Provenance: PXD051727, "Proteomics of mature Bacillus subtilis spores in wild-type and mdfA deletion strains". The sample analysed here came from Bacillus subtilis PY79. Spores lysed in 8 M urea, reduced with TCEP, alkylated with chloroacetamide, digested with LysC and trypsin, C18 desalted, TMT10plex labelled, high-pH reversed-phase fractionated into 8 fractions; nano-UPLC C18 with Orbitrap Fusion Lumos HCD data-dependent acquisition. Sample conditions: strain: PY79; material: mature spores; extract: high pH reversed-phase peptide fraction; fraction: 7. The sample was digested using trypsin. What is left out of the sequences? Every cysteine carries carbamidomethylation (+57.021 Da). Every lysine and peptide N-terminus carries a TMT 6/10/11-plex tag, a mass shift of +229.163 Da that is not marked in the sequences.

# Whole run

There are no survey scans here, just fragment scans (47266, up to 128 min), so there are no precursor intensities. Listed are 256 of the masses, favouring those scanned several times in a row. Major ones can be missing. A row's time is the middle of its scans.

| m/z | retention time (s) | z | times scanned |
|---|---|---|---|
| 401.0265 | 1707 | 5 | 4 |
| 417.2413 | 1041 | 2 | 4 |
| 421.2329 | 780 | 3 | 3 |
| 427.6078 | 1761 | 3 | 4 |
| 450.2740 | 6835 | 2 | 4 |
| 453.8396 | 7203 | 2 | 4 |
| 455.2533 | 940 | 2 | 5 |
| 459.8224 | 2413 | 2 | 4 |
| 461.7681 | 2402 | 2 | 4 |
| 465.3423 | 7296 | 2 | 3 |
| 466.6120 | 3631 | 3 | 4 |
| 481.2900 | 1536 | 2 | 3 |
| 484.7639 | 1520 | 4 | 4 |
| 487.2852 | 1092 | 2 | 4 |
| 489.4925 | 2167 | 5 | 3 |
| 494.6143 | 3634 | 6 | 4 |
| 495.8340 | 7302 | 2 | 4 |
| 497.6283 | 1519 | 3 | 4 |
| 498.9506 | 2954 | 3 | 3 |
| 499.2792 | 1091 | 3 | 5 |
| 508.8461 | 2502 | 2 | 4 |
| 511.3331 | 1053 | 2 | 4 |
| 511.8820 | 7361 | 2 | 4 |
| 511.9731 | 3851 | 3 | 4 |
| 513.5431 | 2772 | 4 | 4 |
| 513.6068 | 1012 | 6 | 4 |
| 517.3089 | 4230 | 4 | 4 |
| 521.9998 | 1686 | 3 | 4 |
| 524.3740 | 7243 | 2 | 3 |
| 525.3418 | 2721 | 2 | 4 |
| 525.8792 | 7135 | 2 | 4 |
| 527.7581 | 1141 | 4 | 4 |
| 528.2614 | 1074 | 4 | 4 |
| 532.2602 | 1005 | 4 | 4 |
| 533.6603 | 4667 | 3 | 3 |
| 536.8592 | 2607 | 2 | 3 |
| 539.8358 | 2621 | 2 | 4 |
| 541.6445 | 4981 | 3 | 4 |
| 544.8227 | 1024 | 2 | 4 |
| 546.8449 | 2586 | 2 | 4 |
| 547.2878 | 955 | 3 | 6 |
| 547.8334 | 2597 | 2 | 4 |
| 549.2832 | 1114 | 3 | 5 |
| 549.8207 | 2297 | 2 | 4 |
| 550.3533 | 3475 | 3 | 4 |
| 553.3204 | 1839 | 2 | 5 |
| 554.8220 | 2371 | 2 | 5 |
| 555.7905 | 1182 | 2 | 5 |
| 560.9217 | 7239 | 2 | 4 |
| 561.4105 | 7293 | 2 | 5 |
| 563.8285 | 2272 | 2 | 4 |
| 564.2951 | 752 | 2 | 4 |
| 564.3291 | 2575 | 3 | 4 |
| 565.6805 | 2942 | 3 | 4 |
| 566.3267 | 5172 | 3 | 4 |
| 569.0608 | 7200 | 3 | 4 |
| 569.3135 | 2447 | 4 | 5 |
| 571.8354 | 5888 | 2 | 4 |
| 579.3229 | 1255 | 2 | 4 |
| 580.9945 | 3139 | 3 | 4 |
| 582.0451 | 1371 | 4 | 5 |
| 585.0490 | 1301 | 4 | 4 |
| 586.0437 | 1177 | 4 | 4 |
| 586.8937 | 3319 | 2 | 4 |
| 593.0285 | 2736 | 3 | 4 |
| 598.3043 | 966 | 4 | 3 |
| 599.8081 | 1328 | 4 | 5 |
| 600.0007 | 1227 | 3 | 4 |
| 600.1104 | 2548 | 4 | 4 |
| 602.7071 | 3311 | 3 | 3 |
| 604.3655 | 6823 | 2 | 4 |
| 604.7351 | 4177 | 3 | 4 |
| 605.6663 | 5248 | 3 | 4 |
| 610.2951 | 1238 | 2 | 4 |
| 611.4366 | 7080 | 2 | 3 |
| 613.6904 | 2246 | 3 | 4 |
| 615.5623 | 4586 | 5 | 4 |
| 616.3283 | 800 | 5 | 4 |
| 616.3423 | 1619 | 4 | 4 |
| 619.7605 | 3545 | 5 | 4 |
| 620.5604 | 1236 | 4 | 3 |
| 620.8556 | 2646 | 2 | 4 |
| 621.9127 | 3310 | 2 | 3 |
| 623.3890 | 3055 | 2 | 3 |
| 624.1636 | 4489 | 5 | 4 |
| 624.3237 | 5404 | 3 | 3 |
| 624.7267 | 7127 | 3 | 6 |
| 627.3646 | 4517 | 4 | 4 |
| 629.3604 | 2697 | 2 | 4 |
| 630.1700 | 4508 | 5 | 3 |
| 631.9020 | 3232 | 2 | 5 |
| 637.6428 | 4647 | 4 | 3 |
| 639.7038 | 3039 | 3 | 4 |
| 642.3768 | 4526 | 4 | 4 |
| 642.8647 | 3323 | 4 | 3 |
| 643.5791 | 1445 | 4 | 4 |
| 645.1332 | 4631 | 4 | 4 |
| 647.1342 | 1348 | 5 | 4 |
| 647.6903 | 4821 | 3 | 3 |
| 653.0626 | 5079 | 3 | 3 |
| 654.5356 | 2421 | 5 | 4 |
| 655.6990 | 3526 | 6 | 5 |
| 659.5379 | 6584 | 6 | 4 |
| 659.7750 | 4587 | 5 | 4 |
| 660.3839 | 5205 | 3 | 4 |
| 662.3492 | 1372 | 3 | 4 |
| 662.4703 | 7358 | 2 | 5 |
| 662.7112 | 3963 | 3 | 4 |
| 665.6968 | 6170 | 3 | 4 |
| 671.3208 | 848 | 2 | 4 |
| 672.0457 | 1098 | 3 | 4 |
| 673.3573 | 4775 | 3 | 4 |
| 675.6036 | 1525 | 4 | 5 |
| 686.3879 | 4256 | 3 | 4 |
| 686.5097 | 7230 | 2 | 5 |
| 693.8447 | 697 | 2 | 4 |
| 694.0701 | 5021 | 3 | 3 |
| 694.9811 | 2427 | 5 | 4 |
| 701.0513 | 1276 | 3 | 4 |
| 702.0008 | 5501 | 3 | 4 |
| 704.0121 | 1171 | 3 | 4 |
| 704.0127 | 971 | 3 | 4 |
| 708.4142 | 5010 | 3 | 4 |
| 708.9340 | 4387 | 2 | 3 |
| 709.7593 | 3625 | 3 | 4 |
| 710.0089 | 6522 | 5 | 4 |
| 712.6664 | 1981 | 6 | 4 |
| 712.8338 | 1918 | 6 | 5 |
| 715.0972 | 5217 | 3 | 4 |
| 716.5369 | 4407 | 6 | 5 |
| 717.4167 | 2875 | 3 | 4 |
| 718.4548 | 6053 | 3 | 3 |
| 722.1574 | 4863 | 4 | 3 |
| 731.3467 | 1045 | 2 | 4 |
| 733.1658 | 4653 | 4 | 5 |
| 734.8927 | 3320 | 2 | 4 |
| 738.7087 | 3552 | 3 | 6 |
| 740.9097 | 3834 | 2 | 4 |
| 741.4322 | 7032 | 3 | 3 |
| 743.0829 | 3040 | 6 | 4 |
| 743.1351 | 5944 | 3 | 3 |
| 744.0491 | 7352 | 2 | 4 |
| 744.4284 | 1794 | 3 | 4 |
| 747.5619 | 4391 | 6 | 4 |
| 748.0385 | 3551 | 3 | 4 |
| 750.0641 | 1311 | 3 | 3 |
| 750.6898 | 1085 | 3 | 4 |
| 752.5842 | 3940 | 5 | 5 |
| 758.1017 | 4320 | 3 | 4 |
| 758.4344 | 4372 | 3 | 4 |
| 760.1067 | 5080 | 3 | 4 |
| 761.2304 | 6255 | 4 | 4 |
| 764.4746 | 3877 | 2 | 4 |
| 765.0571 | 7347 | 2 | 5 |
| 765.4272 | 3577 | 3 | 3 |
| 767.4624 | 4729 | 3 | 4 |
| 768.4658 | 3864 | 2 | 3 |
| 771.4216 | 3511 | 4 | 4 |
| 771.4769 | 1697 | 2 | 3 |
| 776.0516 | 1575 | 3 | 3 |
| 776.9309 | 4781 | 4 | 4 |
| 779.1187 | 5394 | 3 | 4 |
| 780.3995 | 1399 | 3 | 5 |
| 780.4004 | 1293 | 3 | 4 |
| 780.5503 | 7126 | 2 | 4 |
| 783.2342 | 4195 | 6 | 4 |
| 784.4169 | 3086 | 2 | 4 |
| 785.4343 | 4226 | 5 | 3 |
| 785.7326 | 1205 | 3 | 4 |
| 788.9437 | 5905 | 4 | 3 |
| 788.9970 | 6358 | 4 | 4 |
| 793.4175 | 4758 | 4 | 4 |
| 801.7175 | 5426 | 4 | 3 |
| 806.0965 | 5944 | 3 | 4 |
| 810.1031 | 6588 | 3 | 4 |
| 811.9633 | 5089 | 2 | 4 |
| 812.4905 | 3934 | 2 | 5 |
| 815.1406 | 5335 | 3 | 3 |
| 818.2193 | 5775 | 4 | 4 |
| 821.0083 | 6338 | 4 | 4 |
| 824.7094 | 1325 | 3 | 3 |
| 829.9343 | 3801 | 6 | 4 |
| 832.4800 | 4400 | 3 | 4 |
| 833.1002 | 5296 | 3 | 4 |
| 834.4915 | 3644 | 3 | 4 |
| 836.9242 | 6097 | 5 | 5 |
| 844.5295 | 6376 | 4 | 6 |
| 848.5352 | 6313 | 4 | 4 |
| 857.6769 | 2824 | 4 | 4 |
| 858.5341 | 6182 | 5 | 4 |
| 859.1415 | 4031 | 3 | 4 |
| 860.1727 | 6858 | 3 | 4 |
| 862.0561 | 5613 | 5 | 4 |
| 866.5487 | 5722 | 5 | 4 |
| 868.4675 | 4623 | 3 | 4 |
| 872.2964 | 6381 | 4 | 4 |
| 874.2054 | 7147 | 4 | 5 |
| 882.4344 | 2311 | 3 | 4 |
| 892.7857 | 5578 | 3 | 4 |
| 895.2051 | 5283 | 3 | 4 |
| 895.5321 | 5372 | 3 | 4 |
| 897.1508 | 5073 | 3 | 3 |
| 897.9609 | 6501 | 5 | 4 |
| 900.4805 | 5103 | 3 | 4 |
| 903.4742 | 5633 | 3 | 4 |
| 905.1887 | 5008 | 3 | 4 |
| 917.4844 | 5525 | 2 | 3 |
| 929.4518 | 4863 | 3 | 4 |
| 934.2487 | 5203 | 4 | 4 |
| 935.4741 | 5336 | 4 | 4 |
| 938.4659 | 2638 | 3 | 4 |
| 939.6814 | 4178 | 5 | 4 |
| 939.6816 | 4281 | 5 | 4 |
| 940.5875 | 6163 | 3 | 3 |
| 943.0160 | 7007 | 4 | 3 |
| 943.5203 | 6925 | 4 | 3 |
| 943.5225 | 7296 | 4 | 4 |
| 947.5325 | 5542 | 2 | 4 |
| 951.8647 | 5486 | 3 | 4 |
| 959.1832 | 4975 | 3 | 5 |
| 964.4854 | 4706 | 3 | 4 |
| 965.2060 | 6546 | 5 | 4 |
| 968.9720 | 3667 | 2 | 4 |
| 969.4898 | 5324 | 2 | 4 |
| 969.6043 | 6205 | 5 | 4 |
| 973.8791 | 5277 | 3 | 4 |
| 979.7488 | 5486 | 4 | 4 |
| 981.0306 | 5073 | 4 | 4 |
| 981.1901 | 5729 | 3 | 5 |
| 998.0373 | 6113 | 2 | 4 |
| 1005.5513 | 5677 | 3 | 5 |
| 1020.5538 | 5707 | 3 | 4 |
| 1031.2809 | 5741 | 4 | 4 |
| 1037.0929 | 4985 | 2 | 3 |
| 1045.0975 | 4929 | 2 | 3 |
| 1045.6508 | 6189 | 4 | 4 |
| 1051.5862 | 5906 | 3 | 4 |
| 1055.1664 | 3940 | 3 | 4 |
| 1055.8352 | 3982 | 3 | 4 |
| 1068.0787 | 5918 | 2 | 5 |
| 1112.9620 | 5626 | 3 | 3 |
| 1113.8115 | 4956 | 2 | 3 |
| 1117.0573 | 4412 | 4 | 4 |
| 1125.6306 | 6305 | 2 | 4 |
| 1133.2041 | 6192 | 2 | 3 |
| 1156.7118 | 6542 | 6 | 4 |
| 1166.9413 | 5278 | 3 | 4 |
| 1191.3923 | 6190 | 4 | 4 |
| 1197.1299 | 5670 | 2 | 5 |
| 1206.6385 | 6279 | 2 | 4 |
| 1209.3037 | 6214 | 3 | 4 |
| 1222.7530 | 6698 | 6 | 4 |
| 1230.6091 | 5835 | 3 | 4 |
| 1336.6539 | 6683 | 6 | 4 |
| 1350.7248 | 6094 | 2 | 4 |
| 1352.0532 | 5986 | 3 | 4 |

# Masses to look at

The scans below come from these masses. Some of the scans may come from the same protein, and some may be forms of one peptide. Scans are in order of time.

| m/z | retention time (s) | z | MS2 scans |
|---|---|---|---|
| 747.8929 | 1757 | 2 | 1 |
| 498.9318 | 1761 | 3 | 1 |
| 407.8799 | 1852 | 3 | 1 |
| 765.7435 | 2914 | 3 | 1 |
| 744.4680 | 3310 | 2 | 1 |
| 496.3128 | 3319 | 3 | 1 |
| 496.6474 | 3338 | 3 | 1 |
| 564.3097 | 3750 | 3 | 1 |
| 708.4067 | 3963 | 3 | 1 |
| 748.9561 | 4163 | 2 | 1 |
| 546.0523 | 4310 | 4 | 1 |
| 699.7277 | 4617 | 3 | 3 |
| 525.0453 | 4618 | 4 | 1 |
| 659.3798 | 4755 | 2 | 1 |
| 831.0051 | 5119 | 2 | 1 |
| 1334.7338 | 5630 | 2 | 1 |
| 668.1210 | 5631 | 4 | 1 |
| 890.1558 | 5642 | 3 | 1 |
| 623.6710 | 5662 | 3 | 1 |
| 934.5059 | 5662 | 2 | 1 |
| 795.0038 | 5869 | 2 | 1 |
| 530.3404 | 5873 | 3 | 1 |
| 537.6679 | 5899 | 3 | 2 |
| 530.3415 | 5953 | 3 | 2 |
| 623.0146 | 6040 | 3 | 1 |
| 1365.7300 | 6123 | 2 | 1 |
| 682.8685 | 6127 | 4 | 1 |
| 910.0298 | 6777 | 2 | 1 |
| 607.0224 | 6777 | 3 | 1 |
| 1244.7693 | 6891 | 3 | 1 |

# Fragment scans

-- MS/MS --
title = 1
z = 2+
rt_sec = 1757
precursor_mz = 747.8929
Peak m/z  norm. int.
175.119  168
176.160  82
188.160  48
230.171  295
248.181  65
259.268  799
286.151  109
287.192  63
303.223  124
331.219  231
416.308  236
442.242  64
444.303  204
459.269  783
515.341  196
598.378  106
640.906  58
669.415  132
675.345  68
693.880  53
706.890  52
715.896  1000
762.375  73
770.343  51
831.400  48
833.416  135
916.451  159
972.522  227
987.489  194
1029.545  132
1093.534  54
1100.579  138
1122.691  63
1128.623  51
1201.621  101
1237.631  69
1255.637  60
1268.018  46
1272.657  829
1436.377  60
Assigned peaks: 175.12 y1, 459.27 y4, 675.35 y6, 762.38 y7, 833.42 y8, 331.22 b1, 444.30 b2, 515.34 b3, 1093.53 b9, 286.15 y2-NH3, 442.24 y4-NH3, 916.45 y9-CH4SO, 987.49 y10-CH4SO, 1100.58 y11-CH4SO, 598.38 b4-CH4SO, 669.42 b5-CH4SO, 972.52 b8-CH4SO, 1029.55 b9-CH4SO, 303.22 a1, 416.31 a2, 715.90 p-CH4SO++, 230.17 whole tag
Interpretation: TIAM[Oxidation]ASTDGVQR (99%)

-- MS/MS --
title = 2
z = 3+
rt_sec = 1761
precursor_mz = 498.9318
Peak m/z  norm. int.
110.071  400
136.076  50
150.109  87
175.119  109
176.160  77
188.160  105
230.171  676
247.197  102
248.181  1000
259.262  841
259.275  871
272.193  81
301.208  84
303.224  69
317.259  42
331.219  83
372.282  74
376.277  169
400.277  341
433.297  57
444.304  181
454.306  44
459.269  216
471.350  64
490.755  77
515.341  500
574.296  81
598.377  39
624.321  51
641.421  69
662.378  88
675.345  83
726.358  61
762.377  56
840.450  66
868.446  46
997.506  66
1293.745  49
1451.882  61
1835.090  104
Same neutral mass as scan 1, at another charge and at about the same time. The peaks in common include that scan's b1, b2, b3, y1, y4, y6 and y7.
Assigned peaks: 175.12 y1, 459.27 y4, 574.30 y5, 675.35 y6, 762.38 y7, 331.22 b1, 444.30 b2, 515.34 b3, 662.38 b4, 598.38 b4-CH4SO, 303.22 a1, 230.17 whole tag
Interpretation: TIAM[Oxidation]ASTDGVQR (99%)

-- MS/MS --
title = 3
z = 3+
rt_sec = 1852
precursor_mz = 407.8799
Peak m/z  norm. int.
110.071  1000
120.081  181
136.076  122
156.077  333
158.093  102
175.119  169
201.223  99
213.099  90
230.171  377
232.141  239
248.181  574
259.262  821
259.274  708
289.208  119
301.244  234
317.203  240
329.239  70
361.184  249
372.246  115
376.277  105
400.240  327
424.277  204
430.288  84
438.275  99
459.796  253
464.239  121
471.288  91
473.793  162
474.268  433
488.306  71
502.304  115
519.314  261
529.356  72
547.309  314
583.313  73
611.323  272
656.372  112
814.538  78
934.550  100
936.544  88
Assigned peaks: 175.12 y1, 232.14 y2, 361.18 y3, 474.27 y4, 611.32 y5, 317.20 b1, 464.24 b2, 158.09 y1-NH3, 400.24 b2-CH4SO, 547.31 b3-CH4SO, 289.21 a1, 583.31 a3, 110.07 imm. H, 120.08 imm. F, 230.17 whole tag
Interpretation: SM[Oxidation]FHLEGR (99%)

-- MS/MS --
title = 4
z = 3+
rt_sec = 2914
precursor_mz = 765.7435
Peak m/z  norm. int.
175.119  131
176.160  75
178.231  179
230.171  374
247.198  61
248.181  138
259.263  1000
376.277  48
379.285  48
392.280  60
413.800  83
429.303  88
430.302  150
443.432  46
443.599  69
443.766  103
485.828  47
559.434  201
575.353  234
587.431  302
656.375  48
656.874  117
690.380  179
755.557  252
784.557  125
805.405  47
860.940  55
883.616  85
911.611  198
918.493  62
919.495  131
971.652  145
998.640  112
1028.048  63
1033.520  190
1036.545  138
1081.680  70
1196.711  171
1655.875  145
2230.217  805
Assigned peaks: -
Interpretation: no confident match

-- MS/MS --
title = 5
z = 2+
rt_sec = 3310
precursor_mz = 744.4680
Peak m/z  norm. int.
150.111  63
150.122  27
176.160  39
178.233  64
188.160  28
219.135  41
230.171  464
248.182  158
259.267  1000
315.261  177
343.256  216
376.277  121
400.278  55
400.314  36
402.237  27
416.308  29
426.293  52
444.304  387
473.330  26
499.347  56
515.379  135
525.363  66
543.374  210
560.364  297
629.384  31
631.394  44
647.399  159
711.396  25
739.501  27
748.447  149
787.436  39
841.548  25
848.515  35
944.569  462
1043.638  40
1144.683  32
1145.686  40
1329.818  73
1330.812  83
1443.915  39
Assigned peaks: 376.28 y1, 560.36 y3, 647.40 y4, 748.45 y5, 944.57 y7, 1043.64 y8, 1144.68 y9, 343.26 b1, 444.30 b2, 543.37 b3, 739.50 b5, 629.38 y4-H2O, 426.29 b2-H2O, 525.36 b3-H2O, 315.26 a1, 416.31 a2, 515.38 a3, 230.17 whole tag, 1145.69 y9 isotope
Interpretation: ITVPVTSPSK isolated at M+1 (99%)

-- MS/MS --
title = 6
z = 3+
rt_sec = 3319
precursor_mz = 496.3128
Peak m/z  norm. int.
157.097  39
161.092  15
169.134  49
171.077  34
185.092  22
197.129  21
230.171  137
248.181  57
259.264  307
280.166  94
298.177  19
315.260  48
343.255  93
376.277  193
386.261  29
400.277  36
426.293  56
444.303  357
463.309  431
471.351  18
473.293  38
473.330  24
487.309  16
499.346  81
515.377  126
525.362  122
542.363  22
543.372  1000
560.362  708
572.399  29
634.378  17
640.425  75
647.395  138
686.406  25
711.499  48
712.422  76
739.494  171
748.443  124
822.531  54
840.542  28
Assigned peaks: 376.28 y1, 463.31 y2, 560.36 y3, 647.40 y4, 748.44 y5, 343.26 b1, 444.30 b2, 543.37 b3, 640.43 b4, 739.49 b5, 840.54 b6, 426.29 b2-H2O, 525.36 b3-H2O, 822.53 b6-H2O, 315.26 a1, 515.38 a3, 711.50 a5, 157.10 int. SP-CO, 169.13 int. VP-CO, 185.09 int. SP, 197.13 int. VP, 280.17 int. TVP-H2O, 298.18 int. TVP, 230.17 whole tag
Interpretation: ITVPVTSPSK (99%)

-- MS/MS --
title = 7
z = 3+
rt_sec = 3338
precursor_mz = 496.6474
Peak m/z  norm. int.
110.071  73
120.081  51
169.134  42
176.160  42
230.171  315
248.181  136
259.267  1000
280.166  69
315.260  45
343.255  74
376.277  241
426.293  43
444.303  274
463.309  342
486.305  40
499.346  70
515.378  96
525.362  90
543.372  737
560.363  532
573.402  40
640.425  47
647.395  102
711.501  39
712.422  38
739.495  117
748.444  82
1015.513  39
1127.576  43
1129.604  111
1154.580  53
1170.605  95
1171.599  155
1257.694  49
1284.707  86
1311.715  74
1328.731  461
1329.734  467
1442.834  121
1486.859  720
Assigned peaks: 376.28 y1, 463.31 y2, 560.36 y3, 647.40 y4, 748.44 y5, 343.26 b1, 444.30 b2, 543.37 b3, 640.43 b4, 739.50 b5, 426.29 b2-H2O, 525.36 b3-H2O, 315.26 a1, 515.38 a3, 711.50 a5, 230.17 whole tag
Interpretation: ITVPVTSPSK isolated at M+1 (99%)

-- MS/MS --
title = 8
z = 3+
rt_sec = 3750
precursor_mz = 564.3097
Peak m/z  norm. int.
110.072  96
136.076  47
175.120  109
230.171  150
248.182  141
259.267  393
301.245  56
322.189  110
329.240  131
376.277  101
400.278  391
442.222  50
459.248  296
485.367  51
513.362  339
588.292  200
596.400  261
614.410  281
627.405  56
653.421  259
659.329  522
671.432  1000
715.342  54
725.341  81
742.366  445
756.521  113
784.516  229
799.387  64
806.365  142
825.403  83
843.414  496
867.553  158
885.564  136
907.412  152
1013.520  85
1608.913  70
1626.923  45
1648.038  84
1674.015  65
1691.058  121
Assigned peaks: 175.12 y1, 322.19 y2, 459.25 y3, 588.29 y4, 659.33 y5, 806.37 y6, 907.41 y7, 329.24 b1, 400.28 b2, 513.36 b3, 614.41 b4, 671.43 b5, 784.52 b6, 885.56 b7, 442.22 y3-NH3, 742.37 y6-CH4SO, 843.41 y7-CH4SO, 1013.52 y9-CH4SO, 596.40 b4-H2O, 653.42 b5-H2O, 867.55 b7-H2O, 301.25 a1, 485.37 a3, 756.52 a6, 110.07 imm. H, 230.17 whole tag
Interpretation: VALTGLTM[Oxidation]AEHFR (99%)

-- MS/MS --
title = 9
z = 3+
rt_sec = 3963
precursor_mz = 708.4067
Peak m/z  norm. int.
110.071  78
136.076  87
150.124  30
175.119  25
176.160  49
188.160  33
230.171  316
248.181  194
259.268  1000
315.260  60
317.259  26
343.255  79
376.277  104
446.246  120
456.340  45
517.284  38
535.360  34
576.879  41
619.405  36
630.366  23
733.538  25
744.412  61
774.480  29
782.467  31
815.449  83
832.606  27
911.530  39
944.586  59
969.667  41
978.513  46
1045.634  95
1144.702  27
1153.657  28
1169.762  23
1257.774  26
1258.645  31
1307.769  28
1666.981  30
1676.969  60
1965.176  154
Assigned peaks: 175.12 y1, 774.48 y5, 944.59 y7, 1045.63 y8, 1144.70 y9, 1307.77 y10, 1676.97 y14, 446.25 b2, 517.28 b3, 630.37 b4, 744.41 b5, 815.45 b6, 978.51 b7, 136.08 imm. Y, 230.17 whole tag
Interpretation: TN[Deamidated]ALNAYVTGIGANKR isolated at M+1 (90%)

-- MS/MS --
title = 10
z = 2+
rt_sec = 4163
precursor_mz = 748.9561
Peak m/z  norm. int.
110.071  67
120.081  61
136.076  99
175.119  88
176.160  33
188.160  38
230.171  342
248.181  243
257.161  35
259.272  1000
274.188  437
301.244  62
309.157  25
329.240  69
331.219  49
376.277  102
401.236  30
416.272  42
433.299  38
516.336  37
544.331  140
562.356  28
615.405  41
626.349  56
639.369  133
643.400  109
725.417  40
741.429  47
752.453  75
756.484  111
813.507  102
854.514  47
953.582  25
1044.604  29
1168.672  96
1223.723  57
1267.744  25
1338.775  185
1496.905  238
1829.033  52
Assigned peaks: 175.12 y1, 274.19 y2, 741.43 y7, 854.51 y8, 953.58 y9, 1168.67 y11, 329.24 b1, 416.27 b2, 544.33 b3, 643.40 b4, 756.48 b5, 813.51 b6, 1223.72 b10, 257.16 y2-NH3, 301.24 a1, 516.34 a3, 615.41 a4, 1496.91 p, 230.17 whole tag
Interpretation: VSQVLGPVVDVR (99%)

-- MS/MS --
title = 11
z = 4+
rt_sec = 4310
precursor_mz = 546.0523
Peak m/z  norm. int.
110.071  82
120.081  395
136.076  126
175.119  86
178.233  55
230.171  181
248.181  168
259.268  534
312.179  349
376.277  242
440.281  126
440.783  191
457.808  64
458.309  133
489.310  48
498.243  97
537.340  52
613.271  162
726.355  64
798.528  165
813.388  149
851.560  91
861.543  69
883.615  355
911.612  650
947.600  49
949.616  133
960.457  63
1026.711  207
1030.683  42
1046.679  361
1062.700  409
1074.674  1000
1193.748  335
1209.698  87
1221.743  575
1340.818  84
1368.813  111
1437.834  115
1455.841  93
Assigned peaks: 175.12 y1, 312.18 y2, 498.24 y4, 613.27 y5, 726.36 y6, 813.39 y7, 960.46 y8, 798.53 b4, 911.61 b5, 1074.67 b6, 1221.74 b7, 1368.81 b8, 1455.84 b9, 1437.83 b9-H2O, 883.62 a5, 1046.68 a6, 1193.75 a7, 1340.82 a8, 110.07 imm. H, 120.08 imm. F, 136.08 imm. Y, 230.17 whole tag
Interpretation: GKPGIYFFSLDADHR (99%)

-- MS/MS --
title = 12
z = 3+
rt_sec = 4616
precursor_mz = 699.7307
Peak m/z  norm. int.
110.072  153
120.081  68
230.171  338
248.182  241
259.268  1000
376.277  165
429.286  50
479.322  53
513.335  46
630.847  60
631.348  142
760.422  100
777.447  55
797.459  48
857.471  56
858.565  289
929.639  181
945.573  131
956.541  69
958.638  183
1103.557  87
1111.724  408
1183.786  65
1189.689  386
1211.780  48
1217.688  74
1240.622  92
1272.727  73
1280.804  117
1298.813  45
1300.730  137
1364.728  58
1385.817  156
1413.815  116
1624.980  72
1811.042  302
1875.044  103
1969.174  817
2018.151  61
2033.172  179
Assigned peaks: 376.28 y1, 777.45 b4, 1217.69 b8, 1364.73 b9, 760.42 b4-NH3, 857.47 b5-NH3, 956.54 b6-NH3, 1300.73 b9-CH4SO, 1413.82 b10-CH4SO, 1189.69 a8, 120.08 imm. F, 230.17 whole tag
Interpretation: DYLRPVPFM[Oxidation]LPM[Oxidation]K (90%)

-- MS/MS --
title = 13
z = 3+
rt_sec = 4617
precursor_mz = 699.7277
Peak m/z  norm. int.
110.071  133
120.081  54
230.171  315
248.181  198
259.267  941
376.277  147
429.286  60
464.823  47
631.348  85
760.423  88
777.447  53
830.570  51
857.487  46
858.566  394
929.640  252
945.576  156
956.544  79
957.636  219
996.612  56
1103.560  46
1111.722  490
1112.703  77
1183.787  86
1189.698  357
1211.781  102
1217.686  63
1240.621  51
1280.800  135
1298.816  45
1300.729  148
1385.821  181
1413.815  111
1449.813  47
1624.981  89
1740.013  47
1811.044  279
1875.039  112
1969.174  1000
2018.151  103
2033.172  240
Same precursor as scan 12 and at about the same time. The peaks in common include scan 12's b4, b8 and y1.
Assigned peaks: 376.28 y1, 777.45 b4, 1217.69 b8, 760.42 b4-NH3, 857.49 b5-NH3, 956.54 b6-NH3, 1300.73 b9-CH4SO, 1413.82 b10-CH4SO, 1189.70 a8, 120.08 imm. F, 230.17 whole tag
Interpretation: DYLRPVPFM[Oxidation]LPM[Oxidation]K (90%)

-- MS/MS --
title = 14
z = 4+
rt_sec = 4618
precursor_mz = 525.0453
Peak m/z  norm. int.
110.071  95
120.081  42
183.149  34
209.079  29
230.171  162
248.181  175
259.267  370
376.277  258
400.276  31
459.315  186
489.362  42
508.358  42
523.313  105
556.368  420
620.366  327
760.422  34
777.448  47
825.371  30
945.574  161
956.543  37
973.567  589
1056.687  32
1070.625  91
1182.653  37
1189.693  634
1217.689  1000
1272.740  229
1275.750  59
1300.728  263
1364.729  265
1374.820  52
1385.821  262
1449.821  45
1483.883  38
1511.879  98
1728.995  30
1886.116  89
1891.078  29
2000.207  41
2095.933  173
The same neutral mass as scan 13, in a different charge state and at about the same time. Recurring here: scan 13's b4, b8 and y1.
Assigned peaks: 376.28 y1, 523.31 y2, 620.37 y3, 777.45 b4, 973.57 b6, 1070.63 b7, 1217.69 b8, 1364.73 b9, 459.32 y2-CH4SO, 556.37 y3-CH4SO, 760.42 b4-NH3, 956.54 b6-NH3, 1300.73 b9-CH4SO, 945.57 a6, 1189.69 a8, 120.08 imm. F, 230.17 whole tag
Interpretation: DYLRPVPFM[Oxidation]LPM[Oxidation]K (99%)

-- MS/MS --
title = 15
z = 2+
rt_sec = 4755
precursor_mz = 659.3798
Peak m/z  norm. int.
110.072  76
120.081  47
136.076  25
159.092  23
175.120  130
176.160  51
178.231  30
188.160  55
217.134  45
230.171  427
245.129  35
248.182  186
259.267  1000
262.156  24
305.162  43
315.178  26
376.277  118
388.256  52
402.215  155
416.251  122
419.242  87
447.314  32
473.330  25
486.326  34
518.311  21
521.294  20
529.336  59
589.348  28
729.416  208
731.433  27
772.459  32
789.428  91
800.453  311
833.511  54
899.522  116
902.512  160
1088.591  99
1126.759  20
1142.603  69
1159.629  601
Assigned peaks: 175.12 y1, 419.24 y3, 518.31 y4, 589.35 y5, 789.43 y7, 902.51 y8, 416.25 b1, 529.34 b2, 729.42 b4, 800.45 b5, 899.52 b6, 305.16 y2-NH3, 402.22 y3-NH3, 388.26 a1, 772.46 a5, 120.08 imm. F, 159.09 imm. W, 230.17 whole tag
Interpretation: WIEAAVPFR (99%)

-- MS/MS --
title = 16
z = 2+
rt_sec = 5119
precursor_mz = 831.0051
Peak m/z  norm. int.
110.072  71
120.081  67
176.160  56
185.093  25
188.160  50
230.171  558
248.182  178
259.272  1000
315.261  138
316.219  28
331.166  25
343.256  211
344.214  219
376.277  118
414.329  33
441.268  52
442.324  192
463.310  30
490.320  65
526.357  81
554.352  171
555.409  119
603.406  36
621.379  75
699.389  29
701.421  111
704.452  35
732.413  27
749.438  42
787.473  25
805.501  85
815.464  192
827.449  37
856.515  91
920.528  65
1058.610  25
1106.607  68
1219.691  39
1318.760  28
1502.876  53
Assigned peaks: 376.28 y1, 490.32 y2, 603.41 y3, 704.45 y4, 805.50 y5, 920.53 y6, 1106.61 y7, 1219.69 y8, 1318.76 y9, 343.26 b1, 442.32 b2, 555.41 b3, 856.52 b5, 1058.61 b7, 315.26 a1, 414.33 a2, 230.17 whole tag
Interpretation: IVLWDTTLNK (99%)

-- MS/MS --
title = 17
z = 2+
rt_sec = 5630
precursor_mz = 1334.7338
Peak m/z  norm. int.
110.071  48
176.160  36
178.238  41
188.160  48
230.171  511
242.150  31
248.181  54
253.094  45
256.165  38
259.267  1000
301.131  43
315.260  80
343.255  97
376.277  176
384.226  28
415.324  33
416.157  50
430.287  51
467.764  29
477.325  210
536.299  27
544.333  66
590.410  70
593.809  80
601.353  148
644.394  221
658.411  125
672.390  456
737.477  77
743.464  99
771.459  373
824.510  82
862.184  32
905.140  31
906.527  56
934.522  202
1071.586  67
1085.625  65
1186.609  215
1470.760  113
Assigned peaks: 376.28 y1, 477.33 y2, 590.41 y3, 737.48 y4, 824.51 y5, 1085.63 y7, 343.26 b1, 430.29 b2, 544.33 b4, 601.35 b5, 672.39 b6, 771.46 b7, 934.52 b8, 1071.59 b9, 1186.61 b10, 593.81 b10++, 1470.76 b13, 315.26 a1, 644.39 a6, 743.46 a7, 906.53 a8, 253.09 int. HD, 301.13 int. YH, 416.16 int. YHD, 110.07 imm. H, 230.17 whole tag
Interpretation: LSGGGAVYHDLGNLNFSFITK (99%)

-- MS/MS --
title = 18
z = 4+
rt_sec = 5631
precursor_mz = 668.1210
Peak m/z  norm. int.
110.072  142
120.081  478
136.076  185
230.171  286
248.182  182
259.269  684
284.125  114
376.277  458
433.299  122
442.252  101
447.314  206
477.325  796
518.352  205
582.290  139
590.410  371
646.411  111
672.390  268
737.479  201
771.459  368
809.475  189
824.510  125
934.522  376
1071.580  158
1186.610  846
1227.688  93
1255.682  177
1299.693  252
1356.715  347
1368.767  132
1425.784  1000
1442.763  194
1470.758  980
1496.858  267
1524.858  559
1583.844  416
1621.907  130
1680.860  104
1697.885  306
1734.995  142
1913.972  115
Assigned peaks: 376.28 y1, 477.33 y2, 590.41 y3, 737.48 y4, 824.51 y5, 672.39 b6, 771.46 b7, 934.52 b8, 1071.58 b9, 1186.61 b10, 1299.69 b11, 1356.72 b12, 1470.76 b13, 1583.84 b14, 1697.89 b15, 1680.86 b15-NH3, 1913.97 b17-H2O, 1442.76 a13, 110.07 imm. H, 120.08 imm. F, 136.08 imm. Y, 230.17 whole tag
Interpretation: LSGGGAVYHDLGNLNFSFITK isolated at M+1 (99%)

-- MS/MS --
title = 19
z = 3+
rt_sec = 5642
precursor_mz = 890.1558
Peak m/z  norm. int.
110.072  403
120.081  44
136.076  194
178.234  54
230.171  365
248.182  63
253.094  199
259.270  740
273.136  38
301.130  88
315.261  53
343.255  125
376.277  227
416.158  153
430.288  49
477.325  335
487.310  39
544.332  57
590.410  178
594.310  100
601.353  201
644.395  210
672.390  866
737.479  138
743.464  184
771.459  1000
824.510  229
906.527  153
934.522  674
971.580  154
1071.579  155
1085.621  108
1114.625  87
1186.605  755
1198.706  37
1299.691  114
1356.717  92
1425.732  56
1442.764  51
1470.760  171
Same neutral mass as scan 17, at another charge and at about the same time. Recurring here: scan 17's b10, b13, y1, y2, y3, y4, y5 and y7.
Assigned peaks: 376.28 y1, 477.33 y2, 590.41 y3, 737.48 y4, 824.51 y5, 971.58 y6, 1085.62 y7, 1198.71 y8, 343.26 b1, 430.29 b2, 487.31 b3, 544.33 b4, 601.35 b5, 672.39 b6, 771.46 b7, 934.52 b8, 1071.58 b9, 1186.61 b10, 1299.69 b11, 1356.72 b12, 1470.76 b13, 315.26 a1, 644.40 a6, 743.46 a7, 906.53 a8, 1442.76 a13, 253.09 int. HD, 273.14 int. YH-CO, 301.13 int. YH, 416.16 int. YHD, 110.07 imm. H, 120.08 imm. F, 136.08 imm. Y, 230.17 whole tag
Interpretation: LSGGGAVYHDLGNLNFSFITK (99%)

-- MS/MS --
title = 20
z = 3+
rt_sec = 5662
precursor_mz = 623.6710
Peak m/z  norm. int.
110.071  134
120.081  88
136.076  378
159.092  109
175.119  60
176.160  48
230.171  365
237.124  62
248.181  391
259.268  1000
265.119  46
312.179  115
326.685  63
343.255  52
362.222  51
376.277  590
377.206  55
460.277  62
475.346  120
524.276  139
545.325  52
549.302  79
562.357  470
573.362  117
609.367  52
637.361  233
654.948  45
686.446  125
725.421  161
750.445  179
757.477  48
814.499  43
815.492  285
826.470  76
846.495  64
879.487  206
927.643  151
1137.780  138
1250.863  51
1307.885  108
Assigned peaks: 376.28 y1, 562.36 y2, 725.42 y3, 826.47 y4, 377.21 b1, 524.28 b2, 637.36 b3, 750.45 b4, 879.49 b5, 545.33 y2-NH3, 460.28 b2-CH4SO, 573.36 b3-CH4SO, 686.45 b4-CH4SO, 815.49 b5-CH4SO, 609.37 a3, 237.12 int. YT-CO, 265.12 int. YT, 120.08 imm. F, 136.08 imm. Y, 159.09 imm. W, 230.17 whole tag
Interpretation: M[Oxidation]FLLEYTYWK isolated at M+1 (99%)

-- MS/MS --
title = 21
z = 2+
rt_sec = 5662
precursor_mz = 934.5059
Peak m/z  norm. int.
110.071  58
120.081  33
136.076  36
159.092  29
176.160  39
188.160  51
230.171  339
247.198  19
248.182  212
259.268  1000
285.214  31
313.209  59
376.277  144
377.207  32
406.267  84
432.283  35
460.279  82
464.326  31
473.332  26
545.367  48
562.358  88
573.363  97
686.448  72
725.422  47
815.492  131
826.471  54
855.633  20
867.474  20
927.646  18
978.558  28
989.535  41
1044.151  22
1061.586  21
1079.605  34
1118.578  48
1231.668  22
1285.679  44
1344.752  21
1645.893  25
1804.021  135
Assigned peaks: 376.28 y1, 562.36 y2, 725.42 y3, 826.47 y4, 989.54 y5, 1118.58 y6, 1231.67 y7, 1344.75 y8, 377.21 b1, 460.28 b2-CH4SO, 573.36 b3-CH4SO, 686.45 b4-CH4SO, 815.49 b5-CH4SO, 978.56 b6-CH4SO, 1079.61 b7-CH4SO, 120.08 imm. F, 136.08 imm. Y, 159.09 imm. W, 230.17 whole tag
Interpretation: M[Oxidation]FLLEYTYWK (99%)

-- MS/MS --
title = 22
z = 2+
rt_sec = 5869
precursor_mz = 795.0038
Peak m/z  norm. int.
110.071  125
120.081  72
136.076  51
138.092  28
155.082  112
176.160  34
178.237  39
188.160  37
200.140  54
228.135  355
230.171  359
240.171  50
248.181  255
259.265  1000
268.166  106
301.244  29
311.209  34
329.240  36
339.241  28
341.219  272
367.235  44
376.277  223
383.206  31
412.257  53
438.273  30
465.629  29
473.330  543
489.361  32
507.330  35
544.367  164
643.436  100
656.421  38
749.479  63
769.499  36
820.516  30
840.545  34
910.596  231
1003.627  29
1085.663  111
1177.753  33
Assigned peaks: 376.28 y1, 489.36 y2, 749.48 y4, 820.52 y5, 329.24 b1, 656.42 b4, 769.50 b5, 840.55 b6, 301.24 a1, 136.08 imm. Y, 230.17 whole tag
Interpretation: VVDLLAPYIK (90%)

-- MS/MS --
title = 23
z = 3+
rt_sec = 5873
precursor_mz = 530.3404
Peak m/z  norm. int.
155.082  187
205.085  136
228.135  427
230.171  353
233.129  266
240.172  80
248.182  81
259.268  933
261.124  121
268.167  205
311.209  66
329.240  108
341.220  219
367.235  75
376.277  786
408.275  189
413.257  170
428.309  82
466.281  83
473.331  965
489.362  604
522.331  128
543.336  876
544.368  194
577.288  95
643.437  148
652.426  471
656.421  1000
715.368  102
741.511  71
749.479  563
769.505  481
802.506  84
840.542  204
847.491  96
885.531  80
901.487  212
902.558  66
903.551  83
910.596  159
The same neutral mass as scan 22, at another charge and at about the same time. The peaks in common include scan 22's b1, b4, b5, b6, y1, y2 and y4.
Assigned peaks: 376.28 y1, 489.36 y2, 652.43 y3, 749.48 y4, 329.24 b1, 428.31 b2, 543.34 b3, 656.42 b4, 769.51 b5, 840.54 b6, 741.51 a5, 233.13 int. PY-CO, 261.12 int. PY, 230.17 whole tag
Interpretation: VVDLLAPYIK (99%)

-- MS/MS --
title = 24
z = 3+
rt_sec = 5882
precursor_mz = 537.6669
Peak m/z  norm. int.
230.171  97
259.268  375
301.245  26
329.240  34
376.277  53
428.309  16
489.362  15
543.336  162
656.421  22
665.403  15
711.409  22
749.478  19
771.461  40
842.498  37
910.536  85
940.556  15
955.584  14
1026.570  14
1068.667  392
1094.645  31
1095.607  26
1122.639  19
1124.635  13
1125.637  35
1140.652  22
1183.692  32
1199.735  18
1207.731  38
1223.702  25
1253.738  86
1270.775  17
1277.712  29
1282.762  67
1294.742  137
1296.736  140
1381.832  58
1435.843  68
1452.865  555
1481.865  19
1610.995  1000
Assigned peaks: -
Interpretation: unassigned

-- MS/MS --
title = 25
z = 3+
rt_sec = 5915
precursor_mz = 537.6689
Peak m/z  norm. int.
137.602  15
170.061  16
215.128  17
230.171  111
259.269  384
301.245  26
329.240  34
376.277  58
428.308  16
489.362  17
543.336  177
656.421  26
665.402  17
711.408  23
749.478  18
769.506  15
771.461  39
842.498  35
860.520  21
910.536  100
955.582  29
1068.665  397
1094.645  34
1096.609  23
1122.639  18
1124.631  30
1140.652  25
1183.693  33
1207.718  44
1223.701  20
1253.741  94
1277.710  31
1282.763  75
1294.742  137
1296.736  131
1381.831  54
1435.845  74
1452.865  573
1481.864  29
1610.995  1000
Assigned peaks: -
Interpretation: none found

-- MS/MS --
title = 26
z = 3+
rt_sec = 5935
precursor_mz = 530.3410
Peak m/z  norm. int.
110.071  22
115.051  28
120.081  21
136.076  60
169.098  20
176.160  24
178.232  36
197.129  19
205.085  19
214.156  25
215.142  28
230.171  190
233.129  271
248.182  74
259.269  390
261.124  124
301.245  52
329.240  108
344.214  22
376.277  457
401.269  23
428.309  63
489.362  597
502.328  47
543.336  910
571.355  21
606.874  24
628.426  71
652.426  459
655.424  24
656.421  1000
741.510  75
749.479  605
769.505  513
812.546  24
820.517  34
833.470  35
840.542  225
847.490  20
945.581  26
The same precursor as scan 23. Recurring here: that scan's b3, b4, b5, b6, y1, y2, y3 and y4.
Assigned peaks: 376.28 y1, 489.36 y2, 652.43 y3, 749.48 y4, 820.52 y5, 329.24 b1, 428.31 b2, 543.34 b3, 656.42 b4, 769.51 b5, 840.54 b6, 301.25 a1, 628.43 a4, 741.51 a5, 812.55 a6, 169.10 int. AP, 233.13 int. PY-CO, 261.12 int. PY, 136.08 imm. Y, 230.17 whole tag
Interpretation: VVDLLAPYIK (99%)

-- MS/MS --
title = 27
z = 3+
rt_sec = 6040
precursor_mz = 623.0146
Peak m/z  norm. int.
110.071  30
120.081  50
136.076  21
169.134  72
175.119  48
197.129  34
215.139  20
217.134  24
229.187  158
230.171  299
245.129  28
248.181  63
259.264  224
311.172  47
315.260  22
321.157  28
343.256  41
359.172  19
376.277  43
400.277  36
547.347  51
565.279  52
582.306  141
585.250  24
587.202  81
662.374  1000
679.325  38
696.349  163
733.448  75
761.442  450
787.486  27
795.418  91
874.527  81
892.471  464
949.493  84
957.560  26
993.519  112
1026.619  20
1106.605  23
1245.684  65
Assigned peaks: 175.12 y1, 582.31 y4, 696.35 y5, 795.42 y6, 892.47 y7, 993.52 y8, 1106.61 y9, 343.26 b1, 400.28 b2, 547.35 b3, 662.37 b4, 761.44 b5, 874.53 b6, 321.16 y2-NH3, 565.28 y4-NH3, 679.33 y5-NH3, 957.56 b7-H2O, 315.26 a1, 733.45 a5, 169.13 int. PV-CO, 197.13 int. PV, 215.14 int. IT, 217.13 int. PF-CO, 245.13 int. PF, 311.17 int. PVN, 359.17 int. NPF, 120.08 imm. F, 136.08 imm. Y, 230.17 whole tag
Interpretation: LGFDVITPVNPFYR (99%)

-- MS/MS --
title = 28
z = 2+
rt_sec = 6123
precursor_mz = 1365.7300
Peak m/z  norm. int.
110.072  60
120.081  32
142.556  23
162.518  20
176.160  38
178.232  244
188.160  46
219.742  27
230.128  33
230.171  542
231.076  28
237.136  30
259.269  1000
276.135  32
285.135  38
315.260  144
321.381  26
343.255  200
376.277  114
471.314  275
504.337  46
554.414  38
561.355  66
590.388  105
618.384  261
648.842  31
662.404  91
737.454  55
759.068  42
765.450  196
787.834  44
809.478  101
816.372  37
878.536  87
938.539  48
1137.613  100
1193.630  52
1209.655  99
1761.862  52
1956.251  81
Assigned peaks: 376.28 y1, 504.34 y2, 561.36 y3, 662.40 y4, 809.48 y5, 1137.61 y8, 343.26 b1, 471.31 b2, 618.38 b3, 765.45 b4, 878.54 b5, 315.26 a1, 590.39 a3, 737.45 a4, 237.14 int. HV, 276.14 int. QF, 285.14 int. FH, 110.07 imm. H, 120.08 imm. F, 230.17 whole tag
Interpretation: IQFFLSQN[Deamidated]FHVAEQFTGQK isolated at M+2 (50%) or IQFFLSQ[Deamidated]NFHVAEQFTGQK isolated at M+2 (30%) or IQFFLSQNFHVAEQFTGQK isolated at M+3 (10%)
The 1 Da shift has two readings: isotope or deamidation.

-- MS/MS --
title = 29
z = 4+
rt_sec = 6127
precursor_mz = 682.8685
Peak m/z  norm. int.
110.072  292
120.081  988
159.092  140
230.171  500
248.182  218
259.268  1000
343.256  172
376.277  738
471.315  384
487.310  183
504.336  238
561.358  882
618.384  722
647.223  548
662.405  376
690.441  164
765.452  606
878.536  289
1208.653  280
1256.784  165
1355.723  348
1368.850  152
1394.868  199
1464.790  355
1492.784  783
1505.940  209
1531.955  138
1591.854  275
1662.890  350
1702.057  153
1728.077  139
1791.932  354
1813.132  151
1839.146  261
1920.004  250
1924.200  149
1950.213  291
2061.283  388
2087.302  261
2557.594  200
Assigned peaks: 376.28 y1, 504.34 y2, 561.36 y3, 662.41 y4, 343.26 b1, 471.32 b2, 618.38 b3, 765.45 b4, 878.54 b5, 1208.65 b8, 1355.72 b9, 1492.78 b10, 1591.85 b11, 1662.89 b12, 1791.93 b13, 1920.00 b14, 487.31 y2-NH3, 1464.79 a10, 110.07 imm. H, 120.08 imm. F, 230.17 whole tag
Interpretation: IQFFLSQN[Deamidated]FHVAEQFTGQK (90%) or IQFFLSQ[Deamidated]NFHVAEQFTGQK (5%)
The fragments leave the site open.

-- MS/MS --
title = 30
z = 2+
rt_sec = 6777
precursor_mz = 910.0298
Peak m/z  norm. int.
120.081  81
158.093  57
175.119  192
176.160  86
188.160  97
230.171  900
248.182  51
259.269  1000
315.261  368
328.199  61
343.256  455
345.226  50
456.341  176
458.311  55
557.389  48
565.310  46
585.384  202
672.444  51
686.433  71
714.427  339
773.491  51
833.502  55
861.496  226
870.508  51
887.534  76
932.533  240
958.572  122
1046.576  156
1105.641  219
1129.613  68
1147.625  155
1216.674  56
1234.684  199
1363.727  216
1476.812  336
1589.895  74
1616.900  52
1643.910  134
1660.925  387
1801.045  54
Assigned peaks: 175.12 y1, 345.23 y3, 458.31 y4, 672.44 y6, 773.49 y7, 887.53 y8, 958.57 y9, 1105.64 y10, 1234.68 y11, 1363.73 y12, 1476.81 y13, 343.26 b1, 456.34 b2, 585.38 b3, 714.43 b4, 861.50 b5, 932.53 b6, 1046.58 b7, 1147.63 b8, 158.09 y1-NH3, 328.20 y3-NH3, 870.51 y8-NH3, 1216.67 y11-H2O, 1129.61 b8-H2O, 315.26 a1, 557.39 a3, 686.43 a4, 833.50 a5, 120.08 imm. F, 230.17 whole tag
Interpretation: IIEEFANTLTLGLR (99%)

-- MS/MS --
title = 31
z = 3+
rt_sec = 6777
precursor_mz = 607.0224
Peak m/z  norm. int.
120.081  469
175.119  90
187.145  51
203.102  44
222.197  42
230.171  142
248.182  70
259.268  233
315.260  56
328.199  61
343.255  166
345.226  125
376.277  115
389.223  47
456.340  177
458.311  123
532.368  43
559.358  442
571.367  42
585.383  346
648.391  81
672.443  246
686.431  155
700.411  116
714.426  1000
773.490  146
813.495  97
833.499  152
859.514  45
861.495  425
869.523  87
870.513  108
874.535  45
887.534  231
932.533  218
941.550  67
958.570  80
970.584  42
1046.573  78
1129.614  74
Same neutral mass as scan 30, at another charge and at about the same time. Shared peaks include scan 30's b7, y1, y3, y4, y6, y7, y8 and y9.
Assigned peaks: 175.12 y1, 345.23 y3, 458.31 y4, 559.36 y5, 672.44 y6, 773.49 y7, 887.53 y8, 958.57 y9, 343.26 b1, 456.34 b2, 585.38 b3, 714.43 b4, 861.50 b5, 932.53 b6, 1046.57 b7, 328.20 y3-NH3, 869.52 y8-H2O, 870.51 y8-NH3, 941.55 y9-NH3, 1129.61 b8-H2O, 315.26 a1, 686.43 a4, 833.50 a5, 120.08 imm. F, 230.17 whole tag
Interpretation: IIEEFANTLTLGLR (99%)

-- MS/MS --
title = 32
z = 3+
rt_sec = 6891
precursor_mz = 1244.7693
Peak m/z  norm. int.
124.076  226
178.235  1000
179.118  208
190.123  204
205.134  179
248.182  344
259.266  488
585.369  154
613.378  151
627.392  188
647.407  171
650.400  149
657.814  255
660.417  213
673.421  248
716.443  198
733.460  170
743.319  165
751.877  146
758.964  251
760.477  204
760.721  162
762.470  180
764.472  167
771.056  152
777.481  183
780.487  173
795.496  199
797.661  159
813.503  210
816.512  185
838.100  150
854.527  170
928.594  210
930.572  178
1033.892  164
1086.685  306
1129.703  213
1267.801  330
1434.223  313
Assigned peaks: -
Interpretation: no confident match

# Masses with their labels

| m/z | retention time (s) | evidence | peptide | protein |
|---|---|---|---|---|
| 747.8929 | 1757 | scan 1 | TIAM[Oxidation]ASTDGVQR | atpD |
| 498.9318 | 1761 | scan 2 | TIAM[Oxidation]ASTDGVQR | atpD |
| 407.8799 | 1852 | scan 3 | SM[Oxidation]FHLEGR | yhfN |
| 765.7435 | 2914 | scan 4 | unlabelled | - |
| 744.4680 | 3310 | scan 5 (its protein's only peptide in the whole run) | ITVPVTSPSK isolated at M+1 | cdaR (rests on one peptide) |
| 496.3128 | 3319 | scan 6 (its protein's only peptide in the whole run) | ITVPVTSPSK | cdaR (rests on one peptide) |
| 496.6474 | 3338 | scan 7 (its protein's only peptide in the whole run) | ITVPVTSPSK isolated at M+1 | cdaR (rests on one peptide) |
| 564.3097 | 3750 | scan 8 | VALTGLTM[Oxidation]AEHFR | atpD |
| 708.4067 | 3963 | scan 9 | TN[Deamidated]ALNAYVTGIGANKR isolated at M+1 | yhfN |
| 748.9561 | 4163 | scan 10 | VSQVLGPVVDVR | atpD |
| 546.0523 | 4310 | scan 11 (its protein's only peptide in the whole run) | GKPGIYFFSLDADHR | yqjF (rests on one peptide) |
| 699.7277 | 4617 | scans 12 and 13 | DYLRPVPFM[Oxidation]LPM[Oxidation]K | atpB |
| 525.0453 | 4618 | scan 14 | DYLRPVPFM[Oxidation]LPM[Oxidation]K | atpB |
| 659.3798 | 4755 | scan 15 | WIEAAVPFR | yhfN |
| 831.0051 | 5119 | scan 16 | IVLWDTTLNK | yhfN |
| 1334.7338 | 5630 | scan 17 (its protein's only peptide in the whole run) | LSGGGAVYHDLGNLNFSFITK | lplJ (rests on one peptide) |
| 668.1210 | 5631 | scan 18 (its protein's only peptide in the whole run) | LSGGGAVYHDLGNLNFSFITK isolated at M+1 | lplJ (rests on one peptide) |
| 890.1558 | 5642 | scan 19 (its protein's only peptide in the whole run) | LSGGGAVYHDLGNLNFSFITK | lplJ (rests on one peptide) |
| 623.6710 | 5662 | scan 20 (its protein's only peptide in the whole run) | M[Oxidation]FLLEYTYWK isolated at M+1 | gluP (rests on one peptide) |
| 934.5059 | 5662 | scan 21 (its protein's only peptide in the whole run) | M[Oxidation]FLLEYTYWK | gluP (rests on one peptide) |
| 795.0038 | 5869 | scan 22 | VVDLLAPYIK | atpD |
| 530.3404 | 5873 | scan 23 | VVDLLAPYIK | atpD |
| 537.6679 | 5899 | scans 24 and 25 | unlabelled | - |
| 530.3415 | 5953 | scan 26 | VVDLLAPYIK | atpD |
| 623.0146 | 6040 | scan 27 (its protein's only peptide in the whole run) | LGFDVITPVNPFYR | ykoP (rests on one peptide) |
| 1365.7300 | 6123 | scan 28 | IQFFLSQN[Deamidated]FHVAEQFTGQK isolated at M+2 (uncertain) | atpD |
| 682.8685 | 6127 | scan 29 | IQFFLSQN[Deamidated]FHVAEQFTGQK (site uncertain) | atpD |
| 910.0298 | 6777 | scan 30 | IIEEFANTLTLGLR | atpB |
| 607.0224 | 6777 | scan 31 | IIEEFANTLTLGLR | atpB |
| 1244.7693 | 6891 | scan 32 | unlabelled | - |

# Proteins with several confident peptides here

- Scans 1, 2, 8, 10, 22, 23, 26, 28 and 29: 5 peptides of ATP synthase subunit beta (atpD, P37809). These scans cover residues 6-17, 61-72, 141-150, 228-240 and 406-424 of its 473 residues.
- Scans 3, 9, 15 and 16: 4 peptides of Uncharacterized metalloprotease YhfN (yhfN, P40769). These scans cover residues 91-99, 240-265 and 318-325 of its 426 residues.
- Scans 12, 13, 14, 30 and 31: 2 peptides of ATP synthase subunit a (atpB, P37813). These scans cover residues 143-169 of its 244 residues.